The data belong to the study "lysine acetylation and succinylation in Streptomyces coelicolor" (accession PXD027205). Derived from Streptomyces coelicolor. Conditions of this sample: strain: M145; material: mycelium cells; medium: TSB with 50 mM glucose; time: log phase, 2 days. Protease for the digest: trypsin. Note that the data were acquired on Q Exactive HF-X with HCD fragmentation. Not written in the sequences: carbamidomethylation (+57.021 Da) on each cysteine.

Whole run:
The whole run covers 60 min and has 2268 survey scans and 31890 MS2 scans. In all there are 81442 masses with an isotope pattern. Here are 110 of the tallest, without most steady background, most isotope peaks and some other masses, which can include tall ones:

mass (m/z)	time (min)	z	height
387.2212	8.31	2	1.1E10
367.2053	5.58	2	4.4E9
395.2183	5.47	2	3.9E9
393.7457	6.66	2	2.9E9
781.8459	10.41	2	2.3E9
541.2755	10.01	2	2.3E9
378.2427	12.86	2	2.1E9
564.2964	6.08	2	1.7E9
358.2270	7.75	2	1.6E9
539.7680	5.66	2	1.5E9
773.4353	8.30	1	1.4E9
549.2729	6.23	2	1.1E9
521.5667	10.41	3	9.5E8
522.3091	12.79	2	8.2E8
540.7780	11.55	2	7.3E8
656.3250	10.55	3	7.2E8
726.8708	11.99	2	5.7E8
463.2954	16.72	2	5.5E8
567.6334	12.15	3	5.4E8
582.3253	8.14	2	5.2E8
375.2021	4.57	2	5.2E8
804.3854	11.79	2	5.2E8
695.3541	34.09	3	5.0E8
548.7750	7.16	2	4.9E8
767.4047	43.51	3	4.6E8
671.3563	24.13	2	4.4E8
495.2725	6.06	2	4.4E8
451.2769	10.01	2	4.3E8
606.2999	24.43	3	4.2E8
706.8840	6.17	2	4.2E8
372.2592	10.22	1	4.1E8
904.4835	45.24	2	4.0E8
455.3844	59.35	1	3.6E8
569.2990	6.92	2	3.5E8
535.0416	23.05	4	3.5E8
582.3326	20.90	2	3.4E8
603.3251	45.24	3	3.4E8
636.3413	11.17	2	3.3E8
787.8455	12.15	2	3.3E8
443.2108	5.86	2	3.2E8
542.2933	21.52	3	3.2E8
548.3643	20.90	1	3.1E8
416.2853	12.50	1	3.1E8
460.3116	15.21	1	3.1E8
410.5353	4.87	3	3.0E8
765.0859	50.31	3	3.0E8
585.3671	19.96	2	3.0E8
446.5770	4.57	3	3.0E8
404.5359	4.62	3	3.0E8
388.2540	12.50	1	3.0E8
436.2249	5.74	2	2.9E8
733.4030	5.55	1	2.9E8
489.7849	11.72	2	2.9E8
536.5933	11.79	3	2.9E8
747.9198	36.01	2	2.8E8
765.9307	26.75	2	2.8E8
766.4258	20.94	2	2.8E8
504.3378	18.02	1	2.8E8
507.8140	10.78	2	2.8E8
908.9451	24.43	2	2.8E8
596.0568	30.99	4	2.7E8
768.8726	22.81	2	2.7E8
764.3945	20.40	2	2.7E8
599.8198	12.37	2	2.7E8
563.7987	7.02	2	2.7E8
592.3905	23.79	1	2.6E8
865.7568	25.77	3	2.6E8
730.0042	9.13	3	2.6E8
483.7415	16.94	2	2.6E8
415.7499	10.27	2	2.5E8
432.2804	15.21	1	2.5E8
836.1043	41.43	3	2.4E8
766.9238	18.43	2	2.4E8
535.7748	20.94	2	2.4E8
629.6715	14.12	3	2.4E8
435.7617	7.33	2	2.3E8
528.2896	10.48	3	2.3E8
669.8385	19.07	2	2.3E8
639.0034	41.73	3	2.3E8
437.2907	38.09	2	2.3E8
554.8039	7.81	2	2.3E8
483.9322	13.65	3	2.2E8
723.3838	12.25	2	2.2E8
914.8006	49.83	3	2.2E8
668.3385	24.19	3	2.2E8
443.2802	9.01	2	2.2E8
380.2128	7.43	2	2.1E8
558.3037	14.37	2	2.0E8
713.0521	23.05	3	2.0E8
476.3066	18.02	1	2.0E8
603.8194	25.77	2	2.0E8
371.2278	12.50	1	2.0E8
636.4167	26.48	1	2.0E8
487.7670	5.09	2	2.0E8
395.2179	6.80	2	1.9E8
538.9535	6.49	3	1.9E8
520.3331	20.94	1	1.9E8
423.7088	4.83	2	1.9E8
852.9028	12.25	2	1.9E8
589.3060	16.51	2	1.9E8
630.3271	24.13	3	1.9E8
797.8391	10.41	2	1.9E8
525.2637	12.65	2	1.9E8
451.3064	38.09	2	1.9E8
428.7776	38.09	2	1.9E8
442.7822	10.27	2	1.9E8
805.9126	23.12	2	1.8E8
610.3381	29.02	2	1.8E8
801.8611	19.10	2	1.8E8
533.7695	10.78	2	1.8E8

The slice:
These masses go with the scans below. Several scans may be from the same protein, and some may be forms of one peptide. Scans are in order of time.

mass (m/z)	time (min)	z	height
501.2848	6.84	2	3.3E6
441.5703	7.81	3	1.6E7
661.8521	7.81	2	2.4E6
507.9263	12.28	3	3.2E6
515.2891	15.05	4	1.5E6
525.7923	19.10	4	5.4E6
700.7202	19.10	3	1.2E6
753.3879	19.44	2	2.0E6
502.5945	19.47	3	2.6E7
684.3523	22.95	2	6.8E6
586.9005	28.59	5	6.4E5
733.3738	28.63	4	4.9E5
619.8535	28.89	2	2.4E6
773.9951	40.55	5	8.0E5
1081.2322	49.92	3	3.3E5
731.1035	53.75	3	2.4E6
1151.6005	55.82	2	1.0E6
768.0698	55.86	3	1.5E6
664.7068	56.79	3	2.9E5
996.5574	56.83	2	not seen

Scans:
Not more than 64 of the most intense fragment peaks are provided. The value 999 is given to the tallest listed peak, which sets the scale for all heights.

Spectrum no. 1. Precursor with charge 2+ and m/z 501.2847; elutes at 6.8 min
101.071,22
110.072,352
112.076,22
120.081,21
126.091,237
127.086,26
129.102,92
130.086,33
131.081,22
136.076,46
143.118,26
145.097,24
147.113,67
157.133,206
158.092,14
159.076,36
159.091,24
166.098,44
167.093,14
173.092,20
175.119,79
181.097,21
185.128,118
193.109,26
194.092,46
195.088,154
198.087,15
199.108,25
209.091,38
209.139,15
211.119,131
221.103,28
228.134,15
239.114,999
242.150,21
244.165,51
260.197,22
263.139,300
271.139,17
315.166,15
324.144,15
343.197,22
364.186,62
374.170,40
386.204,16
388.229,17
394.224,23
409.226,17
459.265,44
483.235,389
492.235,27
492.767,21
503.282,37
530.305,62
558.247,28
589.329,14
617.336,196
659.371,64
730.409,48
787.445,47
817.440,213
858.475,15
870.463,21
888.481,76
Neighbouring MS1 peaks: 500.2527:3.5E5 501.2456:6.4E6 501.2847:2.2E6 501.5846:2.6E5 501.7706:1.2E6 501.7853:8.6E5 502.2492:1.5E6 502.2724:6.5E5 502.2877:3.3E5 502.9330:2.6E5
Best match: IADLVK[Carbamyl]DGK
Reliability: about even, 50%
Ion assignments: 129.102 y1-H2O+, 130.086 y1-NH3+, 147.113 y1+, 157.133 a2+, 185.128 b2+, 343.197 y6-NH3++, 409.226 y7++, 492.767 precursor-NH3++, 589.329 y5+, 817.440 y7+, 870.463 y8-H2O+, 888.481 y8+

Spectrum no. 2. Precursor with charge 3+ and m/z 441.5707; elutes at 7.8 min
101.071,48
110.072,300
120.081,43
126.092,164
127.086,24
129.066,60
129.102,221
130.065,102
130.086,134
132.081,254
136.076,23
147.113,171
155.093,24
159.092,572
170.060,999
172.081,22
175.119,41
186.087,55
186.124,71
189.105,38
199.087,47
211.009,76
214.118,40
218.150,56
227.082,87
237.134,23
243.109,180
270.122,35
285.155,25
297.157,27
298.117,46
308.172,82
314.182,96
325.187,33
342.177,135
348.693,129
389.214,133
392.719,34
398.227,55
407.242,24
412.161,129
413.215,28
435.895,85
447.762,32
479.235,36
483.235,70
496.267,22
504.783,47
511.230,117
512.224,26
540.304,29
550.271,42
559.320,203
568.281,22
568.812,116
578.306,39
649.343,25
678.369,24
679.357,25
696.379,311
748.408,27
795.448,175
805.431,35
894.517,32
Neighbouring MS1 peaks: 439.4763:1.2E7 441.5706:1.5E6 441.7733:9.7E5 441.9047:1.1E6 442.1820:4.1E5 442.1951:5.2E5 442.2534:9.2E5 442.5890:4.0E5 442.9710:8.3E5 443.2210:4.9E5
Best match: WGANVVHK[Acetyl]GNAK
Reliability: almost certain, 99%
Ion assignments: 101.071 int GA-CO, 110.072 imm. H, 126.092 imm. K(ac)-NH3, 129.066 int GA, 129.102 y1-H2O+, 130.086 y1-NH3+, 147.113 y1+, 159.092 imm. W, 186.087 int AN, 186.124 int NV-CO, 214.118 int NV, 218.150 y2+, 237.134 int VH, 243.109 int GAN, 285.155 int ANV, 308.172 int HK[Acetyl], 314.182 y3-H2O+, 342.177 int K[Acetyl]GN, 348.693 y6++, 389.214 y4+, 398.227 y7++, 407.242 int VHK[Acetyl], 412.161 b4-NH3+, 413.215 int K[Acetyl]GNA, 435.895 precursor-NH3+++, 447.762 y8++, 479.235 int HK[Acetyl]GN, 504.783 y9++, 511.230 b5-NH3+, 540.304 y10++, 559.320 y5+, 568.812 y11++, 679.357 y6-NH3+, 696.379 y6+, 795.448 y7+, 894.517 y8+

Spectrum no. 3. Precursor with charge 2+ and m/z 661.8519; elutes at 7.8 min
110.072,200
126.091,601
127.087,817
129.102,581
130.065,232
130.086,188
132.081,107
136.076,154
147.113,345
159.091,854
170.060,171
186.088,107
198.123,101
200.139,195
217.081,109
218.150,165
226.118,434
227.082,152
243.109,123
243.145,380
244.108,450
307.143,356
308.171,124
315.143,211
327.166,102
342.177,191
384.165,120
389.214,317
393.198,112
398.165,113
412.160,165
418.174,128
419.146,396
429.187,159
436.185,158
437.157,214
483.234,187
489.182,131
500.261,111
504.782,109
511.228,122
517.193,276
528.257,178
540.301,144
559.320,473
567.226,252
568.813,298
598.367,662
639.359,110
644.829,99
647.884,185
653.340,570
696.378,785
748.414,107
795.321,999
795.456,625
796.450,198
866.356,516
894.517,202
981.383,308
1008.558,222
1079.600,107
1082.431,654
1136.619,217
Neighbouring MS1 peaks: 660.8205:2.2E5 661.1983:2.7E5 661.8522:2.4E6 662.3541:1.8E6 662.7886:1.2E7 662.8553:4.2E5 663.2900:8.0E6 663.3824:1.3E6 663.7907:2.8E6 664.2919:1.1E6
The same neutral mass as scan 2, at another charge and at about the same time. The peaks in common include scan 2's y2+, y4+, y5+, y6+, y8+, y9++, y10++ and y11++.
Best match: WGANVVHK[Acetyl]GNAK
Reliability: almost certain, 99%
Ion assignments: 110.072 imm. H, 126.091 imm. K(ac)-NH3, 129.102 y1-H2O+, 130.086 y1-NH3+, 147.113 y1+, 159.091 imm. W, 200.139 y2-H2O+, 218.150 y2+, 243.109 int GAN, 244.108 b2+, 315.143 b3+, 342.177 int K[Acetyl]GN, 389.214 y4+, 412.160 b4-NH3+, 429.187 b4+, 500.261 a5+, 504.782 y9++, 511.228 b5-NH3+, 528.257 b5+, 540.301 y10++, 559.320 y5+, 568.813 y11++, 653.340 precursor-NH3++, 696.378 y6+, 894.517 y8+, 1008.558 y9+, 1079.600 y10+, 1136.619 y11+

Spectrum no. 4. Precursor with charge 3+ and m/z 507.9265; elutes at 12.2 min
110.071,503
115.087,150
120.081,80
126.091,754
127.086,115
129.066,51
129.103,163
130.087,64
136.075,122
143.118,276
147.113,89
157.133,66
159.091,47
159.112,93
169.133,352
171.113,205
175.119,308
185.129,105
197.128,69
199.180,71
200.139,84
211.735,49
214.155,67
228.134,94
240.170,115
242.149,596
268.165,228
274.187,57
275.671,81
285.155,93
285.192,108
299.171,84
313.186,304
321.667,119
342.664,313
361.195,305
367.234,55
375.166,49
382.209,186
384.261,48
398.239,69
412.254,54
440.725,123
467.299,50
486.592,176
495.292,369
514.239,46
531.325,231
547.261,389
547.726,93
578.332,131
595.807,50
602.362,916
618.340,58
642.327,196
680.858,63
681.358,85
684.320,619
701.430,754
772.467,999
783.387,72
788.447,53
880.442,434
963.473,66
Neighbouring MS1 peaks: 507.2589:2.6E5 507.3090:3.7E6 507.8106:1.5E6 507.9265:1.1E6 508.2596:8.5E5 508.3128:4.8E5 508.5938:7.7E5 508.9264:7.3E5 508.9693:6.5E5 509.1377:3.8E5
Best match: PK[Acetyl]NLM[Oxidation]PVHGEWR
Reliability: almost certain, 99%
Ion assignments: 110.071 imm. H, 126.091 imm. K(ac)-NH3, 143.118 imm. K(ac), 159.091 imm. W, 175.119 y1+, 240.170 a2+, 268.165 b2+, 321.667 b5++, 342.664 y5++, 361.195 y2+, 375.166 int NLM[Oxidation], 382.209 b3+, 398.239 int K[Acetyl]NL, 440.725 y7++, 467.299 a4+, 486.592 precursor-CH4SO+++, 495.292 b4+, 514.239 y8++, 547.261 y4+, 578.332 b5-CH4SO+, 642.327 b5+, 684.320 y5+, 783.387 y6+, 880.442 y7+, 963.473 y8-CH4SO+

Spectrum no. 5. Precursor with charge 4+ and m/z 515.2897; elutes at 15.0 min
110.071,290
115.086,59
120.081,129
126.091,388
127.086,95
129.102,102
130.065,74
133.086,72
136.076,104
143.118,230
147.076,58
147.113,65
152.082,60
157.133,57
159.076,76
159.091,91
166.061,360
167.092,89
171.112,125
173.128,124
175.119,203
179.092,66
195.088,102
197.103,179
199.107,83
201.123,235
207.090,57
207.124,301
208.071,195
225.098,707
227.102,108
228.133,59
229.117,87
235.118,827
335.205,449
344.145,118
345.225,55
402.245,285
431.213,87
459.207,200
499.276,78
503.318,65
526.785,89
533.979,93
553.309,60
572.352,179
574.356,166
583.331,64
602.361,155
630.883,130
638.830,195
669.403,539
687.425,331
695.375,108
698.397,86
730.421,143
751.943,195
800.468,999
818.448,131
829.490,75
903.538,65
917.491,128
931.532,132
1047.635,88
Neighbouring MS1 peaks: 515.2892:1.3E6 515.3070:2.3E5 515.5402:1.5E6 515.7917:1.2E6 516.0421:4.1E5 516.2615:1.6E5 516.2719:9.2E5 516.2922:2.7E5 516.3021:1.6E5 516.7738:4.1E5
Best match: SHPHPELGRPPALPK[Acetyl]GGLR
Reliability: almost certain, 99%
Ion assignments: 110.071 imm. H, 126.091 imm. K(ac)-NH3, 143.118 imm. K(ac), 171.112 int LG, 175.119 y1+, 197.103 a2+, 199.107 int PE-CO, 207.090 b2-H2O+, 207.124 int HP-CO, 225.098 b2+, 227.102 int PE, 228.133 int K[Acetyl]G, 235.118 int HP, 335.205 y6++, 345.225 y3+, 402.245 y4+, 431.213 a4+, 459.207 b4+, 533.979 y15+++, 553.309 int PELGR, 572.352 y5+, 602.361 y11++, 630.883 y12++, 638.830 b12++, 669.403 y6+, 687.425 y13++, 695.375 b13++, 751.943 y14++, 800.468 y15++, 1047.635 y10+

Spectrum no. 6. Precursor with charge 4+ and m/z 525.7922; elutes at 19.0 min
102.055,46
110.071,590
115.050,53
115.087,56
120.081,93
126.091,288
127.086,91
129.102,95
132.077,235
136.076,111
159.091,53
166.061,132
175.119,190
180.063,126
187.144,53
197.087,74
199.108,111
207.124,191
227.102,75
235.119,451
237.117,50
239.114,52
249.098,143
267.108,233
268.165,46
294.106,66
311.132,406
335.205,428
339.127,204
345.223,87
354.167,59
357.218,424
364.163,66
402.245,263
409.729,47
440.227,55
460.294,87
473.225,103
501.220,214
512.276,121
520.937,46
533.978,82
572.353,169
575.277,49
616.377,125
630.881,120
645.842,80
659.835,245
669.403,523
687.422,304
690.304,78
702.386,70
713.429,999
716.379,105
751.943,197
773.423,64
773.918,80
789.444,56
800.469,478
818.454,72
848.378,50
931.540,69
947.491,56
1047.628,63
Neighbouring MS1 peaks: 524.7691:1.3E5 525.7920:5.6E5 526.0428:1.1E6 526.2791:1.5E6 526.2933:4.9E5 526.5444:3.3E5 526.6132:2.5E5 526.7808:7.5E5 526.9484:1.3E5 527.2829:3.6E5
Compared with scan 5, the neutral mass is about 42.01 Da heavier. Recurring here: that scan's y6+, y6++, y10+, y12++, y13++, y14++, y15++ and y15+++. Moved by the same mass, divided by the ion's charge: that scan's b2+ to 267.108, b4+ to 501.220, b12++ to 659.835, b13++ to 716.379.
Best match: [Acetyl]-SHPHPELGRPPALPK[Acetyl]GGLR
Reliability: almost certain, 99%
Ion assignments: 102.055 a1+, 110.071 imm. H, 115.050 int GG, 126.091 imm. K(ac)-NH3, 175.119 y1+, 199.108 int PE-CO, 207.124 int HP-CO, 227.102 int PE, 235.119 int HP, 239.114 a2+, 249.098 b2-H2O+, 267.108 b2+, 268.165 int PK[Acetyl], 335.205 y6++, 345.223 y3+, 364.163 b3+, 402.245 y4+, 440.227 b12+++, 473.225 a4+, 501.220 b4+, 533.978 y15+++, 572.353 y5+, 630.881 y12++, 659.835 b12++, 669.403 y6+, 687.422 y13++, 716.379 b13++, 751.943 y14++, 800.469 y15++, 1047.628 y10+

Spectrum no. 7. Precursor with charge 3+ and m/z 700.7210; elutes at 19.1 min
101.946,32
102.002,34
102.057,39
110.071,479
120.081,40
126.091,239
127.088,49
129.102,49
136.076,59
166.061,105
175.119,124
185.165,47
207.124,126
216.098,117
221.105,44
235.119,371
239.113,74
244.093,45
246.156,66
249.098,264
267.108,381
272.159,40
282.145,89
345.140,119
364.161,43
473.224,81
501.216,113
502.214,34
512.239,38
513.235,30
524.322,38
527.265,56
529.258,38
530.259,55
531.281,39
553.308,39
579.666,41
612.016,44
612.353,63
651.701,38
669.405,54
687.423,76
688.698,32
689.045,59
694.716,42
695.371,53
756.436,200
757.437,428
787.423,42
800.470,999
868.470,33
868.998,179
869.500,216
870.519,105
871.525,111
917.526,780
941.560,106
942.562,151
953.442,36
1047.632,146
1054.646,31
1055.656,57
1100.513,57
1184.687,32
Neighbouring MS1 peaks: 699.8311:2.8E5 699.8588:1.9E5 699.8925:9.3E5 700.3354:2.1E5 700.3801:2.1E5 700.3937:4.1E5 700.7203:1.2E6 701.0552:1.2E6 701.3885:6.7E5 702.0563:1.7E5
The same neutral mass as scan 6, at another charge and at about the same time. Shared peaks include scan 6's b2+, b3+, b4+, y1+, y6+, y10+, y13++ and y15++.
Best match: [Acetyl]-SHPHPELGRPPALPK[Acetyl]GGLR
Reliability: highly likely, 90%
Ion assignments: 102.057 a1+, 110.071 imm. H, 126.091 imm. K(ac)-NH3, 175.119 y1+, 207.124 int HP-CO, 235.119 int HP, 239.113 a2+, 249.098 b2-H2O+, 267.108 b2+, 364.161 b3+, 473.224 a4+, 501.216 b4+, 524.322 y10++, 527.265 b9++, 553.308 int PELGR, 579.666 y16+++, 612.016 y17+++, 612.353 y17+++ iso1, 669.405 y6+, 687.423 y13++, 694.716 precursor-H2O+++, 800.470 y15++, 868.998 y16++, 869.500 y16++ iso1, 917.526 y17++, 1047.632 y10+

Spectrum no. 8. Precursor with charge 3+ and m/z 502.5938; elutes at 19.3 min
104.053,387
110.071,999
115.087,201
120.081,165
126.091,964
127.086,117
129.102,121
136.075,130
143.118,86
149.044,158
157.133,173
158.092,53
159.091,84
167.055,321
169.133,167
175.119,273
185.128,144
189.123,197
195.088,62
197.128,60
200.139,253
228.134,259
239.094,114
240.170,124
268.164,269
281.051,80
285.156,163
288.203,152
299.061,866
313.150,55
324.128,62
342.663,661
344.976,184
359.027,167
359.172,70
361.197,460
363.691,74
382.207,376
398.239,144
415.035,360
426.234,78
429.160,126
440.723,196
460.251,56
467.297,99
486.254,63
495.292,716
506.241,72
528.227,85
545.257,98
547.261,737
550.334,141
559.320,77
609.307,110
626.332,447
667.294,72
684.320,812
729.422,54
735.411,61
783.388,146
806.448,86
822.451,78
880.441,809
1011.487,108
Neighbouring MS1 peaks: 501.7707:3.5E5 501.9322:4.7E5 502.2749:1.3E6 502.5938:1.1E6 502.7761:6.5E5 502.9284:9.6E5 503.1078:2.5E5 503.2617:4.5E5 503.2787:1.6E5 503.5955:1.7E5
Compared with scan 4, the neutral mass is about 16.00 Da lighter. The peaks in common include scan 4's y1+, y2+, y4+, y5+, y5++, y6+, y7+ and y7++. Shifted by that mass, divided by the ion's charge: that scan's b5+ to 626.332, y8++ to 506.241.
Best match: PK[Acetyl]NLMPVHGEWR
Reliability: almost certain, 99%
Ion assignments: 104.053 imm. M, 110.071 imm. H, 126.091 imm. K(ac)-NH3, 143.118 imm. K(ac), 158.092 y1-NH3+, 159.091 imm. W, 169.133 int PV-CO, 175.119 y1+, 195.088 int HG, 197.128 int PV, 200.139 int NL-CO, 228.134 int NL, 240.170 a2+, 268.164 b2+, 285.156 int K[Acetyl]N, 324.128 int HGE, 342.663 y5++, 359.172 int NLM, 361.197 y2+, 382.207 b3+, 398.239 int K[Acetyl]NL, 440.723 y7++, 467.297 a4+, 495.292 b4+, 506.241 y8++, 547.261 y4+, 609.307 b5-NH3+, 626.332 b5+, 667.294 y5-NH3+, 684.320 y5+, 783.388 y6+, 822.451 b7+, 880.441 y7+, 1011.487 y8+

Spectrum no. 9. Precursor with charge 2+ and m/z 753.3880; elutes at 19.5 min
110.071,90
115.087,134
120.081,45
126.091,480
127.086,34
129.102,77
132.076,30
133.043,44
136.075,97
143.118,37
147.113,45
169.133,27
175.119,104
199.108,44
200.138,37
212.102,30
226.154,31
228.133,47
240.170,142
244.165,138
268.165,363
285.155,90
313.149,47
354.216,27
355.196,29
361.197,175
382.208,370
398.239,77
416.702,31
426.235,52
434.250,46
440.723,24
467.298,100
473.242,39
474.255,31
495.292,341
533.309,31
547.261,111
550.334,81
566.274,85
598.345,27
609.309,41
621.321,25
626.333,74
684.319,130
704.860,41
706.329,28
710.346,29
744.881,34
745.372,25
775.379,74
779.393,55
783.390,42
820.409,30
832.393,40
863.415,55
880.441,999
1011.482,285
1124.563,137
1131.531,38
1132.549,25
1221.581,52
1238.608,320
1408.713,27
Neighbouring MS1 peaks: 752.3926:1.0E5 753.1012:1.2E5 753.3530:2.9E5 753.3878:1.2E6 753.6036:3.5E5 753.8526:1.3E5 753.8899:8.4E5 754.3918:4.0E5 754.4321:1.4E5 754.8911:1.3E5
Same neutral mass as scan 8, in a different charge state and at about the same time. The peaks in common include that scan's y1+, y2+, y4+, y5+, y6+, y7+, y7++ and y8+.
Best match: PK[Acetyl]NLMPVHGEWR
Reliability: almost certain, 99%
Ion assignments: 110.071 imm. H, 126.091 imm. K(ac)-NH3, 143.118 imm. K(ac), 175.119 y1+, 200.138 int NL-CO, 228.133 int NL, 240.170 a2+, 268.165 b2+, 285.155 int K[Acetyl]N, 354.216 a3+, 361.197 y2+, 382.208 b3+, 398.239 int K[Acetyl]NL, 440.723 y7++, 467.298 a4+, 495.292 b4+, 547.261 y4+, 609.309 b5-NH3+, 626.333 b5+, 684.319 y5+, 704.860 y11++, 706.329 int PVHGEW, 744.881 precursor-NH3++, 783.390 y6+, 863.415 y7-NH3+, 880.441 y7+, 1011.482 y8+, 1124.563 y9+, 1221.581 y10-NH3+, 1238.608 y10+, 1408.713 y11+

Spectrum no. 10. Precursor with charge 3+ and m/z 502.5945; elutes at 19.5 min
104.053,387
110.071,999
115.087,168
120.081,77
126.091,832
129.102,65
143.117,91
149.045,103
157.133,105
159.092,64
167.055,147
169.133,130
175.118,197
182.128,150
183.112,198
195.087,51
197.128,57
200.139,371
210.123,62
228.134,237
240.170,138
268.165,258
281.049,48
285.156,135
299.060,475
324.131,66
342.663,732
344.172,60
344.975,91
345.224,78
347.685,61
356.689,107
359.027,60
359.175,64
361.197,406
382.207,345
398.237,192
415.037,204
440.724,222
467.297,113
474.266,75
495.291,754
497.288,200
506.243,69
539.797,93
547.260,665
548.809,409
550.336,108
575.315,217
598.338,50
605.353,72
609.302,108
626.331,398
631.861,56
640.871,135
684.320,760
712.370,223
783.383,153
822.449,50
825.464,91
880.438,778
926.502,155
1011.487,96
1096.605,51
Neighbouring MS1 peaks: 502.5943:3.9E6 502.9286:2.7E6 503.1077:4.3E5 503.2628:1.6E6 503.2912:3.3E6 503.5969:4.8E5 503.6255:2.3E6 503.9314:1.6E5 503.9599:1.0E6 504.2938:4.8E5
The same neutral mass as scan 9, at another charge and at about the same time. Shared peaks include scan 9's y1+, y2+, y4+, y5+, y6+, y7+, y7++ and y8+.
Best match: PK[Acetyl]NLMPVHGEWR
Reliability: almost certain, 99%
Ion assignments: 104.053 imm. M, 110.071 imm. H, 126.091 imm. K(ac)-NH3, 143.117 imm. K(ac), 159.092 imm. W, 169.133 int PV-CO, 175.118 y1+, 195.087 int HG, 197.128 int PV, 200.139 int NL-CO, 228.134 int NL, 240.170 a2+, 268.165 b2+, 285.156 int K[Acetyl]N, 324.131 int HGE, 342.663 y5++, 344.172 y2-NH3+, 359.175 int NLM, 361.197 y2+, 382.207 b3+, 398.237 int K[Acetyl]NL, 440.724 y7++, 467.297 a4+, 495.291 b4+, 506.243 y8++, 547.260 y4+, 598.338 a5+, 609.302 b5-NH3+, 626.331 b5+, 684.320 y5+, 783.383 y6+, 822.449 b7+, 880.438 y7+, 1011.487 y8+

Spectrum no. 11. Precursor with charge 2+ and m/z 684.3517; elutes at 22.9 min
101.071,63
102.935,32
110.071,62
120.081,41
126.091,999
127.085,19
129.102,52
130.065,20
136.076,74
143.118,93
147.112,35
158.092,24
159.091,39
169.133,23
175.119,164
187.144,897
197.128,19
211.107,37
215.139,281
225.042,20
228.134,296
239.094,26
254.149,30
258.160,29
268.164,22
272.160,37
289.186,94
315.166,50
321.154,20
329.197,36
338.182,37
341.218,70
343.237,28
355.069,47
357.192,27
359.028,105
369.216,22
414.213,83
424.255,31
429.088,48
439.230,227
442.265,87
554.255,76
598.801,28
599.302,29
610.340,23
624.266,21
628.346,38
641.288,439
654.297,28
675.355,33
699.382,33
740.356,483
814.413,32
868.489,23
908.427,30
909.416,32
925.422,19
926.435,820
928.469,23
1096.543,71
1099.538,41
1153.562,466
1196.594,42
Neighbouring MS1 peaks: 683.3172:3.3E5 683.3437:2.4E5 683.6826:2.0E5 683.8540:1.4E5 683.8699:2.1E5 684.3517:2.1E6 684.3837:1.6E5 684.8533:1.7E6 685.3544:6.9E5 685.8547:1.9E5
Best match: TLGK[Acetyl]WVSDTYR
Reliability: almost certain, 99%
Ion assignments: 126.091 imm. K(ac)-NH3, 136.076 imm. Y, 143.118 imm. K(ac), 158.092 y1-NH3+, 159.091 imm. W, 175.119 y1+, 187.144 a2+, 197.128 b2-H2O+, 215.139 b2+, 228.134 int GK[Acetyl], 254.149 b3-H2O+, 272.160 b3+, 329.197 int K[Acetyl]W-CO, 338.182 y2+, 341.218 int LGK[Acetyl], 357.192 int K[Acetyl]W, 414.213 int GK[Acetyl]W, 424.255 b4-H2O+, 439.230 y3+, 442.265 b4+, 554.255 y4+, 610.340 b5-H2O+, 624.266 y5-NH3+, 628.346 b5+, 641.288 y5+, 740.356 y6+, 908.427 y7-H2O+, 909.416 y7-NH3+, 926.435 y7+, 1096.543 y8+, 1153.562 y9+

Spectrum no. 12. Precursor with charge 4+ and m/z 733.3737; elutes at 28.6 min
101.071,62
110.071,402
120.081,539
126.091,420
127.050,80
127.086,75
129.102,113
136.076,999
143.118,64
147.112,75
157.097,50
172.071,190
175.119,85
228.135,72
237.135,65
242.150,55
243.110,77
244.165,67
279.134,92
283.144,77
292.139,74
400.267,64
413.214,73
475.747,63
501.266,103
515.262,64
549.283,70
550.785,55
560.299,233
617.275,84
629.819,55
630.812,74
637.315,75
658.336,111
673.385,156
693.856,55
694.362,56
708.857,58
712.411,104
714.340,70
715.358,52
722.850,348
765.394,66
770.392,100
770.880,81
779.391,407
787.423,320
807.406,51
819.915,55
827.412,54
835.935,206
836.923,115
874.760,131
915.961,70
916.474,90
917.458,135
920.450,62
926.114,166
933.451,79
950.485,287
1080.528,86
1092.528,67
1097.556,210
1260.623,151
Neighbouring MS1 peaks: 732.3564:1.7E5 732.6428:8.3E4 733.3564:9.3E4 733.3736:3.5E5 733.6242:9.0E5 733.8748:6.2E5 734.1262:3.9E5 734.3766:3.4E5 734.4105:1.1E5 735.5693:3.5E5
Best match: GNAK[Acetyl]VHVSGHASAGELLYFYNICRPK
Reliability: almost certain, 99%
Ion assignments: 110.071 imm. H, 120.081 imm. F, 126.091 imm. K(ac)-NH3, 129.102 y1-H2O+, 136.076 imm. Y, 143.118 imm. K(ac), 147.112 y1+, 172.071 b2+, 228.135 int NI, 237.135 int VH, 242.150 int AK[Acetyl], 243.110 b3+, 244.165 y2+, 400.267 y3+, 413.214 b4+, 475.747 y7++, 515.262 b10++, 549.283 y8++, 550.785 b11++, 560.299 y4+, 629.819 b13++, 630.812 y9++, 658.336 b14++, 673.385 y5+, 714.340 b15-NH3++, 715.358 b20+++, 722.850 b15++, 770.392 y6-NH3+, 770.880 b16-NH3++, 779.391 b16++, 787.423 y6+, 827.412 b17-NH3++, 835.935 b17++, 836.923 y13++, 915.961 y15++, 917.458 b18++, 933.451 y7-NH3+, 950.485 y7+, 1080.528 y8-NH3+, 1097.556 y8+, 1260.623 y9+

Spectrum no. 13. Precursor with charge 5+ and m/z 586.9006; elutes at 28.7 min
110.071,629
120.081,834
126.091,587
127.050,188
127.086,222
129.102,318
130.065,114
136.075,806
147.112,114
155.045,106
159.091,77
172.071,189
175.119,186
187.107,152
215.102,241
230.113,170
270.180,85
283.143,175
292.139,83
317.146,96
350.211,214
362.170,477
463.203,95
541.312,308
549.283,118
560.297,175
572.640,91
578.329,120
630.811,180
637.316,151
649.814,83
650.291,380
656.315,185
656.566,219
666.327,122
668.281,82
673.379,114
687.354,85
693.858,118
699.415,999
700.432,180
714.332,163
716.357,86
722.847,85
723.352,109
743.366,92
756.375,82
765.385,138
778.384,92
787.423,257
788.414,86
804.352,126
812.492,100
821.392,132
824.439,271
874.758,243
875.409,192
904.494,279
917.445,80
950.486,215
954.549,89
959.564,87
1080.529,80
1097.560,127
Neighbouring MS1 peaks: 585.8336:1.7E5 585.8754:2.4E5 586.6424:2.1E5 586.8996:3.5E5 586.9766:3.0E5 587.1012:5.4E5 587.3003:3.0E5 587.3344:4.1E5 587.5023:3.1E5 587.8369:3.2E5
The same neutral mass as scan 12, in a different charge state and at about the same time. The peaks in common include scan 12's y1+, y4+, y5+, y6+, y7+, y8+, y8++ and y9++.
Best match: GNAK[Acetyl]VHVSGHASAGELLYFYNICRPK
Reliability: highly likely, 90%
Ion assignments: 110.071 imm. H, 120.081 imm. F, 126.091 imm. K(ac)-NH3, 129.102 y1-H2O+, 136.075 imm. Y, 147.112 y1+, 155.045 b2-NH3+, 172.071 b2+, 230.113 int ASA, 549.283 y8++, 560.297 y4+, 630.811 y9++, 649.814 b14-NH3++, 673.379 y5+, 687.354 y10++, 714.332 b15-NH3++, 722.847 b15++, 723.352 b15++ iso1, 787.423 y6+, 950.486 y7+, 1080.529 y8-NH3+, 1097.560 y8+

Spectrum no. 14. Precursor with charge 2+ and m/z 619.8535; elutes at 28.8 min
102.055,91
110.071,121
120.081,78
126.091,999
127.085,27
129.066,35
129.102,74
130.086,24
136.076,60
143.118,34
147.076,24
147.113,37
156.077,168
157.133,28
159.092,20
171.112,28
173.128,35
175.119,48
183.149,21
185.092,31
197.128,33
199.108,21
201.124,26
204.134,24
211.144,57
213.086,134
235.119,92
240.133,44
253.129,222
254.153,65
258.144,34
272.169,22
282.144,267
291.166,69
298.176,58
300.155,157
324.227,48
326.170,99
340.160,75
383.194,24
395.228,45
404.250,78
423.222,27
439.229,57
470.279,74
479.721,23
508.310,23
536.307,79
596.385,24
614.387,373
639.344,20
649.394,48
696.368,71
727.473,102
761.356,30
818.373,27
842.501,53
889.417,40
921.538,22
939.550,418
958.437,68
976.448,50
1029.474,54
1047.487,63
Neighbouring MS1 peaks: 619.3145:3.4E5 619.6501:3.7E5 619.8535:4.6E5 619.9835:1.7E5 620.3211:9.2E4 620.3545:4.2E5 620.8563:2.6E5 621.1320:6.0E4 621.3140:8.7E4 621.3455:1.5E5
Best match: EK[Acetyl]PDIPLIGSK
Reliability: almost certain, 99%
Ion assignments: 102.055 a1+, 126.091 imm. K(ac)-NH3, 129.102 y1-H2O+, 130.086 y1-NH3+, 143.118 imm. K(ac), 147.113 y1+, 240.133 int IGS-H2O, 258.144 int IGS, 282.144 b2-H2O+, 291.166 y3+, 300.155 b2+, 324.227 int IPL, 326.170 int PDI, 383.194 int K[Acetyl]PD, 404.250 y4+, 423.222 int PDIP, 470.279 y9++, 536.307 int PDIPL, 614.387 y6+, 649.394 int PDIPLI, 727.473 y7+, 842.501 y8+, 921.538 y9-H2O+, 939.550 y9+

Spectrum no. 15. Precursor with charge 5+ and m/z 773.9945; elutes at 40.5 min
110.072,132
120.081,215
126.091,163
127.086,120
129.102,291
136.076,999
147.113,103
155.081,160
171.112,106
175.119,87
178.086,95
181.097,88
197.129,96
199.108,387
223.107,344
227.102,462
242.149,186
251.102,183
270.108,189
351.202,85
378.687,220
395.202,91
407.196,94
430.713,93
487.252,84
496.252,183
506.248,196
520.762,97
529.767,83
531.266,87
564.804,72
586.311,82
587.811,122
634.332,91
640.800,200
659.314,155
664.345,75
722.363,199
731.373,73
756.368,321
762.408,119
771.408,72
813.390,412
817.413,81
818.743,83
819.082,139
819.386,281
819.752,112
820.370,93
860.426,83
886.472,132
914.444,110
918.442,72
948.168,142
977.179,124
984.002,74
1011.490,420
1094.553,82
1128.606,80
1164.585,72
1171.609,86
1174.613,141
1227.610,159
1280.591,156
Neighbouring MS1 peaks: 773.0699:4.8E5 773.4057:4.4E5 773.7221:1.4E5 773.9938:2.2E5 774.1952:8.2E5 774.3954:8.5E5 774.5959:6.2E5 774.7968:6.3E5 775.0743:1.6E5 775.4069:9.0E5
Best match: AGLPEPVK[Carbamyl]HEPTLPGPVFAAHFHLPGDPTGPYTYGR
Reliability: less likely, 35%
Ion assignments: 110.072 imm. H, 120.081 imm. F, 127.086 int PG-CO, 136.076 imm. Y, 155.081 int PG, 171.112 int GL, 175.119 y1+, 181.097 int PT-H2O, 197.129 int PV, 199.108 int PT, 227.102 int PE, 242.149 b3+, 270.108 int PGD, 351.202 int PGPV, 378.687 y6++, 395.202 y3+, 407.196 y7++, 496.252 y4+, 506.248 y9++, 634.332 int PVK[Carbamyl]HE, 640.800 y12++, 659.314 y5+, 756.368 y6+, 813.390 y7+, 818.743 y23+++, 819.082 y23+++ iso1, 914.444 y8+, 1011.490 y9+, 1227.610 y23++, 1280.591 y12+

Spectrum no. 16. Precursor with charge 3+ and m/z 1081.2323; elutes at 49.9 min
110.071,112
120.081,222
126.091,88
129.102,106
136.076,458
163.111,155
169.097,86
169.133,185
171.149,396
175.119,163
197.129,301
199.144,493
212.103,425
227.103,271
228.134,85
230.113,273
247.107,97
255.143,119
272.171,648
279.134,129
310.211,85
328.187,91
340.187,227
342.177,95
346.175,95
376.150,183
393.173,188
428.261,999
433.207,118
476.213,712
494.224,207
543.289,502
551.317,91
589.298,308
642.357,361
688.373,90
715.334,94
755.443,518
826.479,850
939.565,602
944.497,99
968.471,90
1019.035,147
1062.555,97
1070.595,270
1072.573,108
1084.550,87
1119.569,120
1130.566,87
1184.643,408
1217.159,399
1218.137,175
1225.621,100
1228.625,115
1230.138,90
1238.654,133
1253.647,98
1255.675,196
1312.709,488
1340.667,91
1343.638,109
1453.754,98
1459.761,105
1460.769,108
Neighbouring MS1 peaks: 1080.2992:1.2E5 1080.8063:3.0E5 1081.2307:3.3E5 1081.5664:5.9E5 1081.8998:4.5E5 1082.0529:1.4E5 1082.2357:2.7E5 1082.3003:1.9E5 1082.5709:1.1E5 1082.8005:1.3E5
Best match: VVLNNLYK[Acetyl]HTDLQSNFGANMLALVDGVPR via the M+1 peak
Reliability: more likely than not, 70%
Close rivals: VVLN[Deamidated]NLYK[Acetyl]HTDLQSNFGANMLALVDGVPR - less likely, 15%; VVLNN[Deamidated]LYK[Acetyl]HTDLQSNFGANMLALVDGVPR - less likely, 10%
The extra dalton could be deamidation or an isotope peak.
Ion assignments, taking the likeliest candidate: 110.071 imm. H, 120.081 imm. F, 126.091 imm. K(ac)-NH3, 136.076 imm. Y, 169.133 int VP-CO, 171.149 a2+, 175.119 y1+, 197.129 int VP, 199.144 b2+, 228.134 int LN, 255.143 y2-NH3+, 272.171 y2+, 328.187 int LVD, 342.177 int LNN, 428.261 y4+, 543.289 y5+, 642.357 y6+, 755.443 y7+, 826.479 y8+, 939.565 y9+, 1070.595 y10+, 1184.643 y11+, 1238.654 y12-NH3+, 1255.675 y12+, 1312.709 y13+, 1459.761 y14+, 1460.769 y14+ iso1

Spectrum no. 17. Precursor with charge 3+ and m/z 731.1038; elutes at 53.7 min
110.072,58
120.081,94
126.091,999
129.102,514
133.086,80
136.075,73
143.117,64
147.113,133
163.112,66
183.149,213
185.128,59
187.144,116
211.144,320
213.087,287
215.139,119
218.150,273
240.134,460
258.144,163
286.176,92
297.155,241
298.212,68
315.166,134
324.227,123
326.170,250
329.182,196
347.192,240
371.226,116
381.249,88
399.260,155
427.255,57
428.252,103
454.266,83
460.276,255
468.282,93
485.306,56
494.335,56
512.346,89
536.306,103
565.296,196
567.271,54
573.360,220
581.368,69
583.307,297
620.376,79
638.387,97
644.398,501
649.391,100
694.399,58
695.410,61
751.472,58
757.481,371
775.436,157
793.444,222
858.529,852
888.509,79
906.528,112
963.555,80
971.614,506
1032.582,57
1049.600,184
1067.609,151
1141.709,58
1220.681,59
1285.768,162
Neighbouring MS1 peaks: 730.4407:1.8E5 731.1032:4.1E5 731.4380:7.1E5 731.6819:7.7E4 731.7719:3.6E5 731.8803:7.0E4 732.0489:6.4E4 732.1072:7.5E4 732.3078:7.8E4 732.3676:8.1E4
Best match: EKPDIPLIGSK[Acetyl]LTLALIEAK
Reliability: almost certain, 99%
Ion assignments: 126.091 imm. K(ac)-NH3, 129.102 y1-H2O+, 143.117 imm. K(ac), 147.113 y1+, 183.149 int IP-CO, 185.128 int LA, 187.144 int LT-CO, 211.144 int IP, 213.087 int PD, 215.139 int LT, 218.150 y2+, 240.134 b2-H2O+, 258.144 b2+, 286.176 int TLA, 297.155 int GSK[Acetyl]-H2O, 298.212 int LAL, 315.166 int GSK[Acetyl], 324.227 int IPL, 326.170 int PDI, 329.182 y3-H2O+, 347.192 y3+, 371.226 int SK[Acetyl]L, 381.249 int PLIG, 399.260 int LTLA, 427.255 int ALIE, 428.252 int IGSK[Acetyl], 454.266 int KPDI, 460.276 y4+, 468.282 int PLIGS, 536.306 int PDIPL, 565.296 b5-H2O+, 573.360 y5+, 583.307 b5+, 638.387 int PLIGSK[Acetyl], 644.398 y6+, 649.391 int PDIPLI, 757.481 y7+, 775.436 b7-H2O+, 793.444 b7+, 858.529 y8+, 906.528 b8+, 963.555 b9+, 971.614 y9+, 1141.709 y10+, 1220.681 b11+, 1285.768 y12+

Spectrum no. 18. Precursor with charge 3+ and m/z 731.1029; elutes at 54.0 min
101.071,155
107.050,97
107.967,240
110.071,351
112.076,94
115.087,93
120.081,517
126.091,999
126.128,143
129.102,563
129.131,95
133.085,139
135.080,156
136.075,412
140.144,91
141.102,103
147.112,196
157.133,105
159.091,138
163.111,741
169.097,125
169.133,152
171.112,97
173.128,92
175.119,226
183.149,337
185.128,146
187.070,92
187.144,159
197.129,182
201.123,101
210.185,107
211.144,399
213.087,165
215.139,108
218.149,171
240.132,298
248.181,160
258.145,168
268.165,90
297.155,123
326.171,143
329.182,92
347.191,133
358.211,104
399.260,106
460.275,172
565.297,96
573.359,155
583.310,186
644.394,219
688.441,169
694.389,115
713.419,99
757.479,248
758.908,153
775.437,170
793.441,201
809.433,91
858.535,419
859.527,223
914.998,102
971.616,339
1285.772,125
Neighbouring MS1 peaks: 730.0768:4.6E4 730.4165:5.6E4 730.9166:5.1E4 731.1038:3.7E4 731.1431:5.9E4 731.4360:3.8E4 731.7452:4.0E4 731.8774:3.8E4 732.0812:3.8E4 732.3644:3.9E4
The same precursor as scan 17 and at about the same time. The peaks in common include scan 17's y3+, y4+, y5+, y6+, y7+, y8+, y9+ and y12+.
Best match: EKPDIPLIGSK[Acetyl]LTLALIEAK
Reliability: almost certain, 99%
Ion assignments: 126.091 imm. K(ac)-NH3, 129.102 y1-H2O+, 147.112 y1+, 169.097 b3-H2O++, 201.123 y2-NH3+, 218.149 y2+, 240.132 b2-H2O+, 258.145 b2+, 326.171 int PDI, 329.182 y3-H2O+, 347.191 y3+, 399.260 int LTLA, 460.275 y4+, 565.297 b5-H2O+, 573.359 y5+, 583.310 b5+, 644.394 y6+, 757.479 y7+, 775.437 b7-H2O+, 793.441 b7+, 858.535 y8+, 971.616 y9+, 1285.772 y12+

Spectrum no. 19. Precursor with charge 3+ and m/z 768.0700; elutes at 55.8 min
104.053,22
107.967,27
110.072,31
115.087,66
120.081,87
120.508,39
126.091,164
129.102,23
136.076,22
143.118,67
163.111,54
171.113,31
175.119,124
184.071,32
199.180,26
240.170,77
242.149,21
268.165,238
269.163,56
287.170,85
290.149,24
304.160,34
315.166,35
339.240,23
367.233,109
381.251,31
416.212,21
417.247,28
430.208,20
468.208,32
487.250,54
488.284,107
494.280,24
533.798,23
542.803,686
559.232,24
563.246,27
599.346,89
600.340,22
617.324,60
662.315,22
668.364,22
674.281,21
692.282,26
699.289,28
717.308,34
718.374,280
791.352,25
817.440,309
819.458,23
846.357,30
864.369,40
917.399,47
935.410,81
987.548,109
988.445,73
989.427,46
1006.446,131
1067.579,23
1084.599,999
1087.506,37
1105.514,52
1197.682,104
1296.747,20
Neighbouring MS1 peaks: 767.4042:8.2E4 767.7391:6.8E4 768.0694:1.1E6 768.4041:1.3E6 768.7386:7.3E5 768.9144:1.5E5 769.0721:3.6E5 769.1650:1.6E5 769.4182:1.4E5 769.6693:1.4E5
Best match: GSGIEDSAFAAVLPK[Acetyl]VTEALER
Reliability: almost certain, 99%
Ion assignments: 120.081 imm. F, 126.091 imm. K(ac)-NH3, 143.118 imm. K(ac), 171.113 int GI, 175.119 y1+, 184.071 b3-H2O+, 240.170 int PK[Acetyl]-CO, 242.149 int AAV, 268.165 int PK[Acetyl], 287.170 a4+, 290.149 int AFA, 304.160 y2+, 315.166 b4+, 367.233 int PK[Acetyl]V, 381.251 int LPK[Acetyl], 417.247 y3+, 488.284 y4+, 494.280 y8++, 533.798 y9-H2O++, 542.803 y9++, 559.232 b6+, 599.346 y10++, 617.324 y5+, 668.364 int PK[Acetyl]VTEA, 699.289 b8-H2O+, 717.308 b8+, 718.374 y6+, 817.440 y7+, 846.357 b9-H2O+, 864.369 b9+, 917.399 b10-H2O+, 935.410 b10+, 987.548 y8+, 988.445 b11-H2O+, 1006.446 b11+, 1067.579 y9-NH3+, 1084.599 y9+, 1087.506 b12-H2O+, 1105.514 b12+, 1197.682 y10+, 1296.747 y11+

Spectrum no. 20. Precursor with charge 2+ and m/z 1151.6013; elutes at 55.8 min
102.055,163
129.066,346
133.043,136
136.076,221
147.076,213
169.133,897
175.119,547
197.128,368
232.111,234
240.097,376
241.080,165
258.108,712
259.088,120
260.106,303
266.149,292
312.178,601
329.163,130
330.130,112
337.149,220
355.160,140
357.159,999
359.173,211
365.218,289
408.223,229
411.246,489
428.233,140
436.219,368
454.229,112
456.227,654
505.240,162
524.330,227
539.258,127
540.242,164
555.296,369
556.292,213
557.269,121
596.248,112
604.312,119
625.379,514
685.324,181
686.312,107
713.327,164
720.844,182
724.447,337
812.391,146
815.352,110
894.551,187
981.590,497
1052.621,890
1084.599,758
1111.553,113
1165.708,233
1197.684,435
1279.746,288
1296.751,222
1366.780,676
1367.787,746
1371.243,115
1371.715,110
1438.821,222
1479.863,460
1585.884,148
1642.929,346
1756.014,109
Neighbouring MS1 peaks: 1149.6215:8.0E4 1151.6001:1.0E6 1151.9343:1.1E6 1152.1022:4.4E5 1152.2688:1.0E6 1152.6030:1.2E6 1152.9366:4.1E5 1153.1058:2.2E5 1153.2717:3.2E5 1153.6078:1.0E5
Same neutral mass as scan 19, at another charge and at about the same time. Recurring here: that scan's y1+, y9+, y10+ and y11+.
Best match: GSGIEDSAFAAVLPK[Acetyl]VTEALER
Reliability: highly likely, 90%
Ion assignments: 102.055 imm. E, 175.119 y1+, 1084.599 y9+, 1197.684 y10+, 1296.751 y11+, 1367.787 y12+, 1438.821 y13+, 1585.884 y14+

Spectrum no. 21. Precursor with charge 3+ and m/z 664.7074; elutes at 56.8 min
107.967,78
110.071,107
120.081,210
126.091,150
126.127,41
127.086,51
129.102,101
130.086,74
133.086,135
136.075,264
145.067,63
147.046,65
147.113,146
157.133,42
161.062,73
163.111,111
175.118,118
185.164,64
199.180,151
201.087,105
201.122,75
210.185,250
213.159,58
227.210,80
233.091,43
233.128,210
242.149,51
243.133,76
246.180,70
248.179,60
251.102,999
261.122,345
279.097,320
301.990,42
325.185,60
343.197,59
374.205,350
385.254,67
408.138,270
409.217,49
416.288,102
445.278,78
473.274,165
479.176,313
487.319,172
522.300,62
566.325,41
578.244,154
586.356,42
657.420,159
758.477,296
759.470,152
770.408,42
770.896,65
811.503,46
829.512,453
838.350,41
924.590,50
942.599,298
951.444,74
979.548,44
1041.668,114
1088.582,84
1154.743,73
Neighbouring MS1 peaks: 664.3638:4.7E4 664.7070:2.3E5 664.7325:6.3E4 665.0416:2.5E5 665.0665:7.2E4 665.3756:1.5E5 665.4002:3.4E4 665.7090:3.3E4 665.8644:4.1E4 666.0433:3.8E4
Best match: DYEAVPYLVLATK[Acetyl]AGLVK
Reliability: almost certain, 99%
Ion assignments: 126.091 imm. K(ac)-NH3, 129.102 y1-H2O+, 130.086 y1-NH3+, 136.075 imm. Y, 147.113 y1+, 185.164 int LV-CO, 201.087 int EA, 213.159 int LV, 233.128 int PY-CO, 242.149 int K[Acetyl]A, 246.180 y2+, 251.102 a2+, 261.122 int PY, 279.097 b2+, 325.185 int ATK[Acetyl]-H2O, 343.197 int ATK[Acetyl], 374.205 int PYL, 408.138 b3+, 416.288 y4+, 473.274 int VPYL, 479.176 b4+, 487.319 y5+, 578.244 b5+, 586.356 int PYLVL, 657.420 y6+, 758.477 y7+, 811.503 y8-H2O+, 829.512 y8+, 838.350 b7+, 924.590 y9-H2O+, 942.599 y9+, 951.444 b8+, 1041.668 y10+, 1154.743 y11+

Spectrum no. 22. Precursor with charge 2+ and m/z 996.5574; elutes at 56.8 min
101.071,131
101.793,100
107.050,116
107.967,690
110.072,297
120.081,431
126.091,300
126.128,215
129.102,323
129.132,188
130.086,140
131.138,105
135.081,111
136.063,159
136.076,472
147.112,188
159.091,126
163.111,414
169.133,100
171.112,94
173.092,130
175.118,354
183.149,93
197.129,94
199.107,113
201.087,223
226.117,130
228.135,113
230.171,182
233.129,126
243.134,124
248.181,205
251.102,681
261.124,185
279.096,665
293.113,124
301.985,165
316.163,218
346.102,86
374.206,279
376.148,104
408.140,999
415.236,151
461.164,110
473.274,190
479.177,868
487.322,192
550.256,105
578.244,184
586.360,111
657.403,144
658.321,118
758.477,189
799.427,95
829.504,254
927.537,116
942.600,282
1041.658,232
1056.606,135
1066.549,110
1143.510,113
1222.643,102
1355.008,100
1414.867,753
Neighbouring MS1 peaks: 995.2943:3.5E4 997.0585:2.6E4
Same neutral mass as scan 21, in a different charge state and at about the same time. Shared peaks include scan 21's b4+, b5+, y1+, y5+, y7+, y8+, y9+ and y10+.
Best match: DYEAVPYLVLATK[Acetyl]AGLVK
Reliability: almost certain, 99%
Ion assignments: 126.091 imm. K(ac)-NH3, 129.102 y1-H2O+, 130.086 y1-NH3+, 136.076 imm. Y, 147.112 y1+, 169.133 int VP-CO, 171.112 int AV, 173.092 int AT, 197.129 int VP, 201.087 int EA, 233.129 int PY-CO, 251.102 a2+, 261.124 int PY, 279.096 b2+, 293.113 int YE, 374.206 int PYL, 408.140 b3+, 461.164 b4-H2O+, 473.274 int VPYL, 479.177 b4+, 487.322 y5+, 578.244 b5+, 586.360 int PYLVL, 758.477 y7+, 829.504 y8+, 942.600 y9+, 1041.658 y10+, 1414.867 y13+

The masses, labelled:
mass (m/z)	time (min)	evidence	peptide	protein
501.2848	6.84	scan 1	IADLVK[Carbamyl]DGK (only a guess)	gyrA, if the peptide is right
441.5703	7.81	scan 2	WGANVVHK[Acetyl]GNAK	rnj
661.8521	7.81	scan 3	WGANVVHK[Acetyl]GNAK	rnj
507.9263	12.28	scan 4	PK[Acetyl]NLM[Oxidation]PVHGEWR	rnj
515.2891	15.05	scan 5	SHPHPELGRPPALPK[Acetyl]GGLR	rnj
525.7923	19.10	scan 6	[Acetyl]-SHPHPELGRPPALPK[Acetyl]GGLR	rnj
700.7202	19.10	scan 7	[Acetyl]-SHPHPELGRPPALPK[Acetyl]GGLR	rnj
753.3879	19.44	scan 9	PK[Acetyl]NLMPVHGEWR	rnj
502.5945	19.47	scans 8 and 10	PK[Acetyl]NLMPVHGEWR	rnj
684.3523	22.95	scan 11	TLGK[Acetyl]WVSDTYR	rnj
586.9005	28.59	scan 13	GNAK[Acetyl]VHVSGHASAGELLYFYNICRPK	rnj
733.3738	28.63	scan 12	GNAK[Acetyl]VHVSGHASAGELLYFYNICRPK	rnj
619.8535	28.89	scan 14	EK[Acetyl]PDIPLIGSK	rnj
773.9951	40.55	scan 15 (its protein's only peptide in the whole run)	AGLPEPVK[Carbamyl]HEPTLPGPVFAAHFHLPGDPTGPYTYGR (only a guess)	cysA, if the peptide is right (rests on one peptide)
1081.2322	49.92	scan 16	VVLNNLYK[Acetyl]HTDLQSNFGANMLALVDGVPR via the M+1 peak (uncertain)	gyrA
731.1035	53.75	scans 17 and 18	EKPDIPLIGSK[Acetyl]LTLALIEAK	rnj
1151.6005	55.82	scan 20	GSGIEDSAFAAVLPK[Acetyl]VTEALER	rnj
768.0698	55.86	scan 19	GSGIEDSAFAAVLPK[Acetyl]VTEALER	rnj
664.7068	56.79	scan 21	DYEAVPYLVLATK[Acetyl]AGLVK	gyrA
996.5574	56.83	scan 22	DYEAVPYLVLATK[Acetyl]AGLVK	gyrA

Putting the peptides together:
- Scans 2, 3, 4, 5, 6, 7, 8, 9, 10, 11, 12, 13, 14, 17, 18, 19 and 20: 8 peptides of Ribonuclease J (rnj, O86842). These scans cover residues 2-20, 99-118, 360-403, 499-520 and 539-549 of its 561 residues.
- Scans 16, 21 and 22: 2 peptides of DNA gyrase subunit A (gyrA, P35885). These scans cover residues 323-351 and 613-630 of its 857 residues. Scan 1 may belong here too.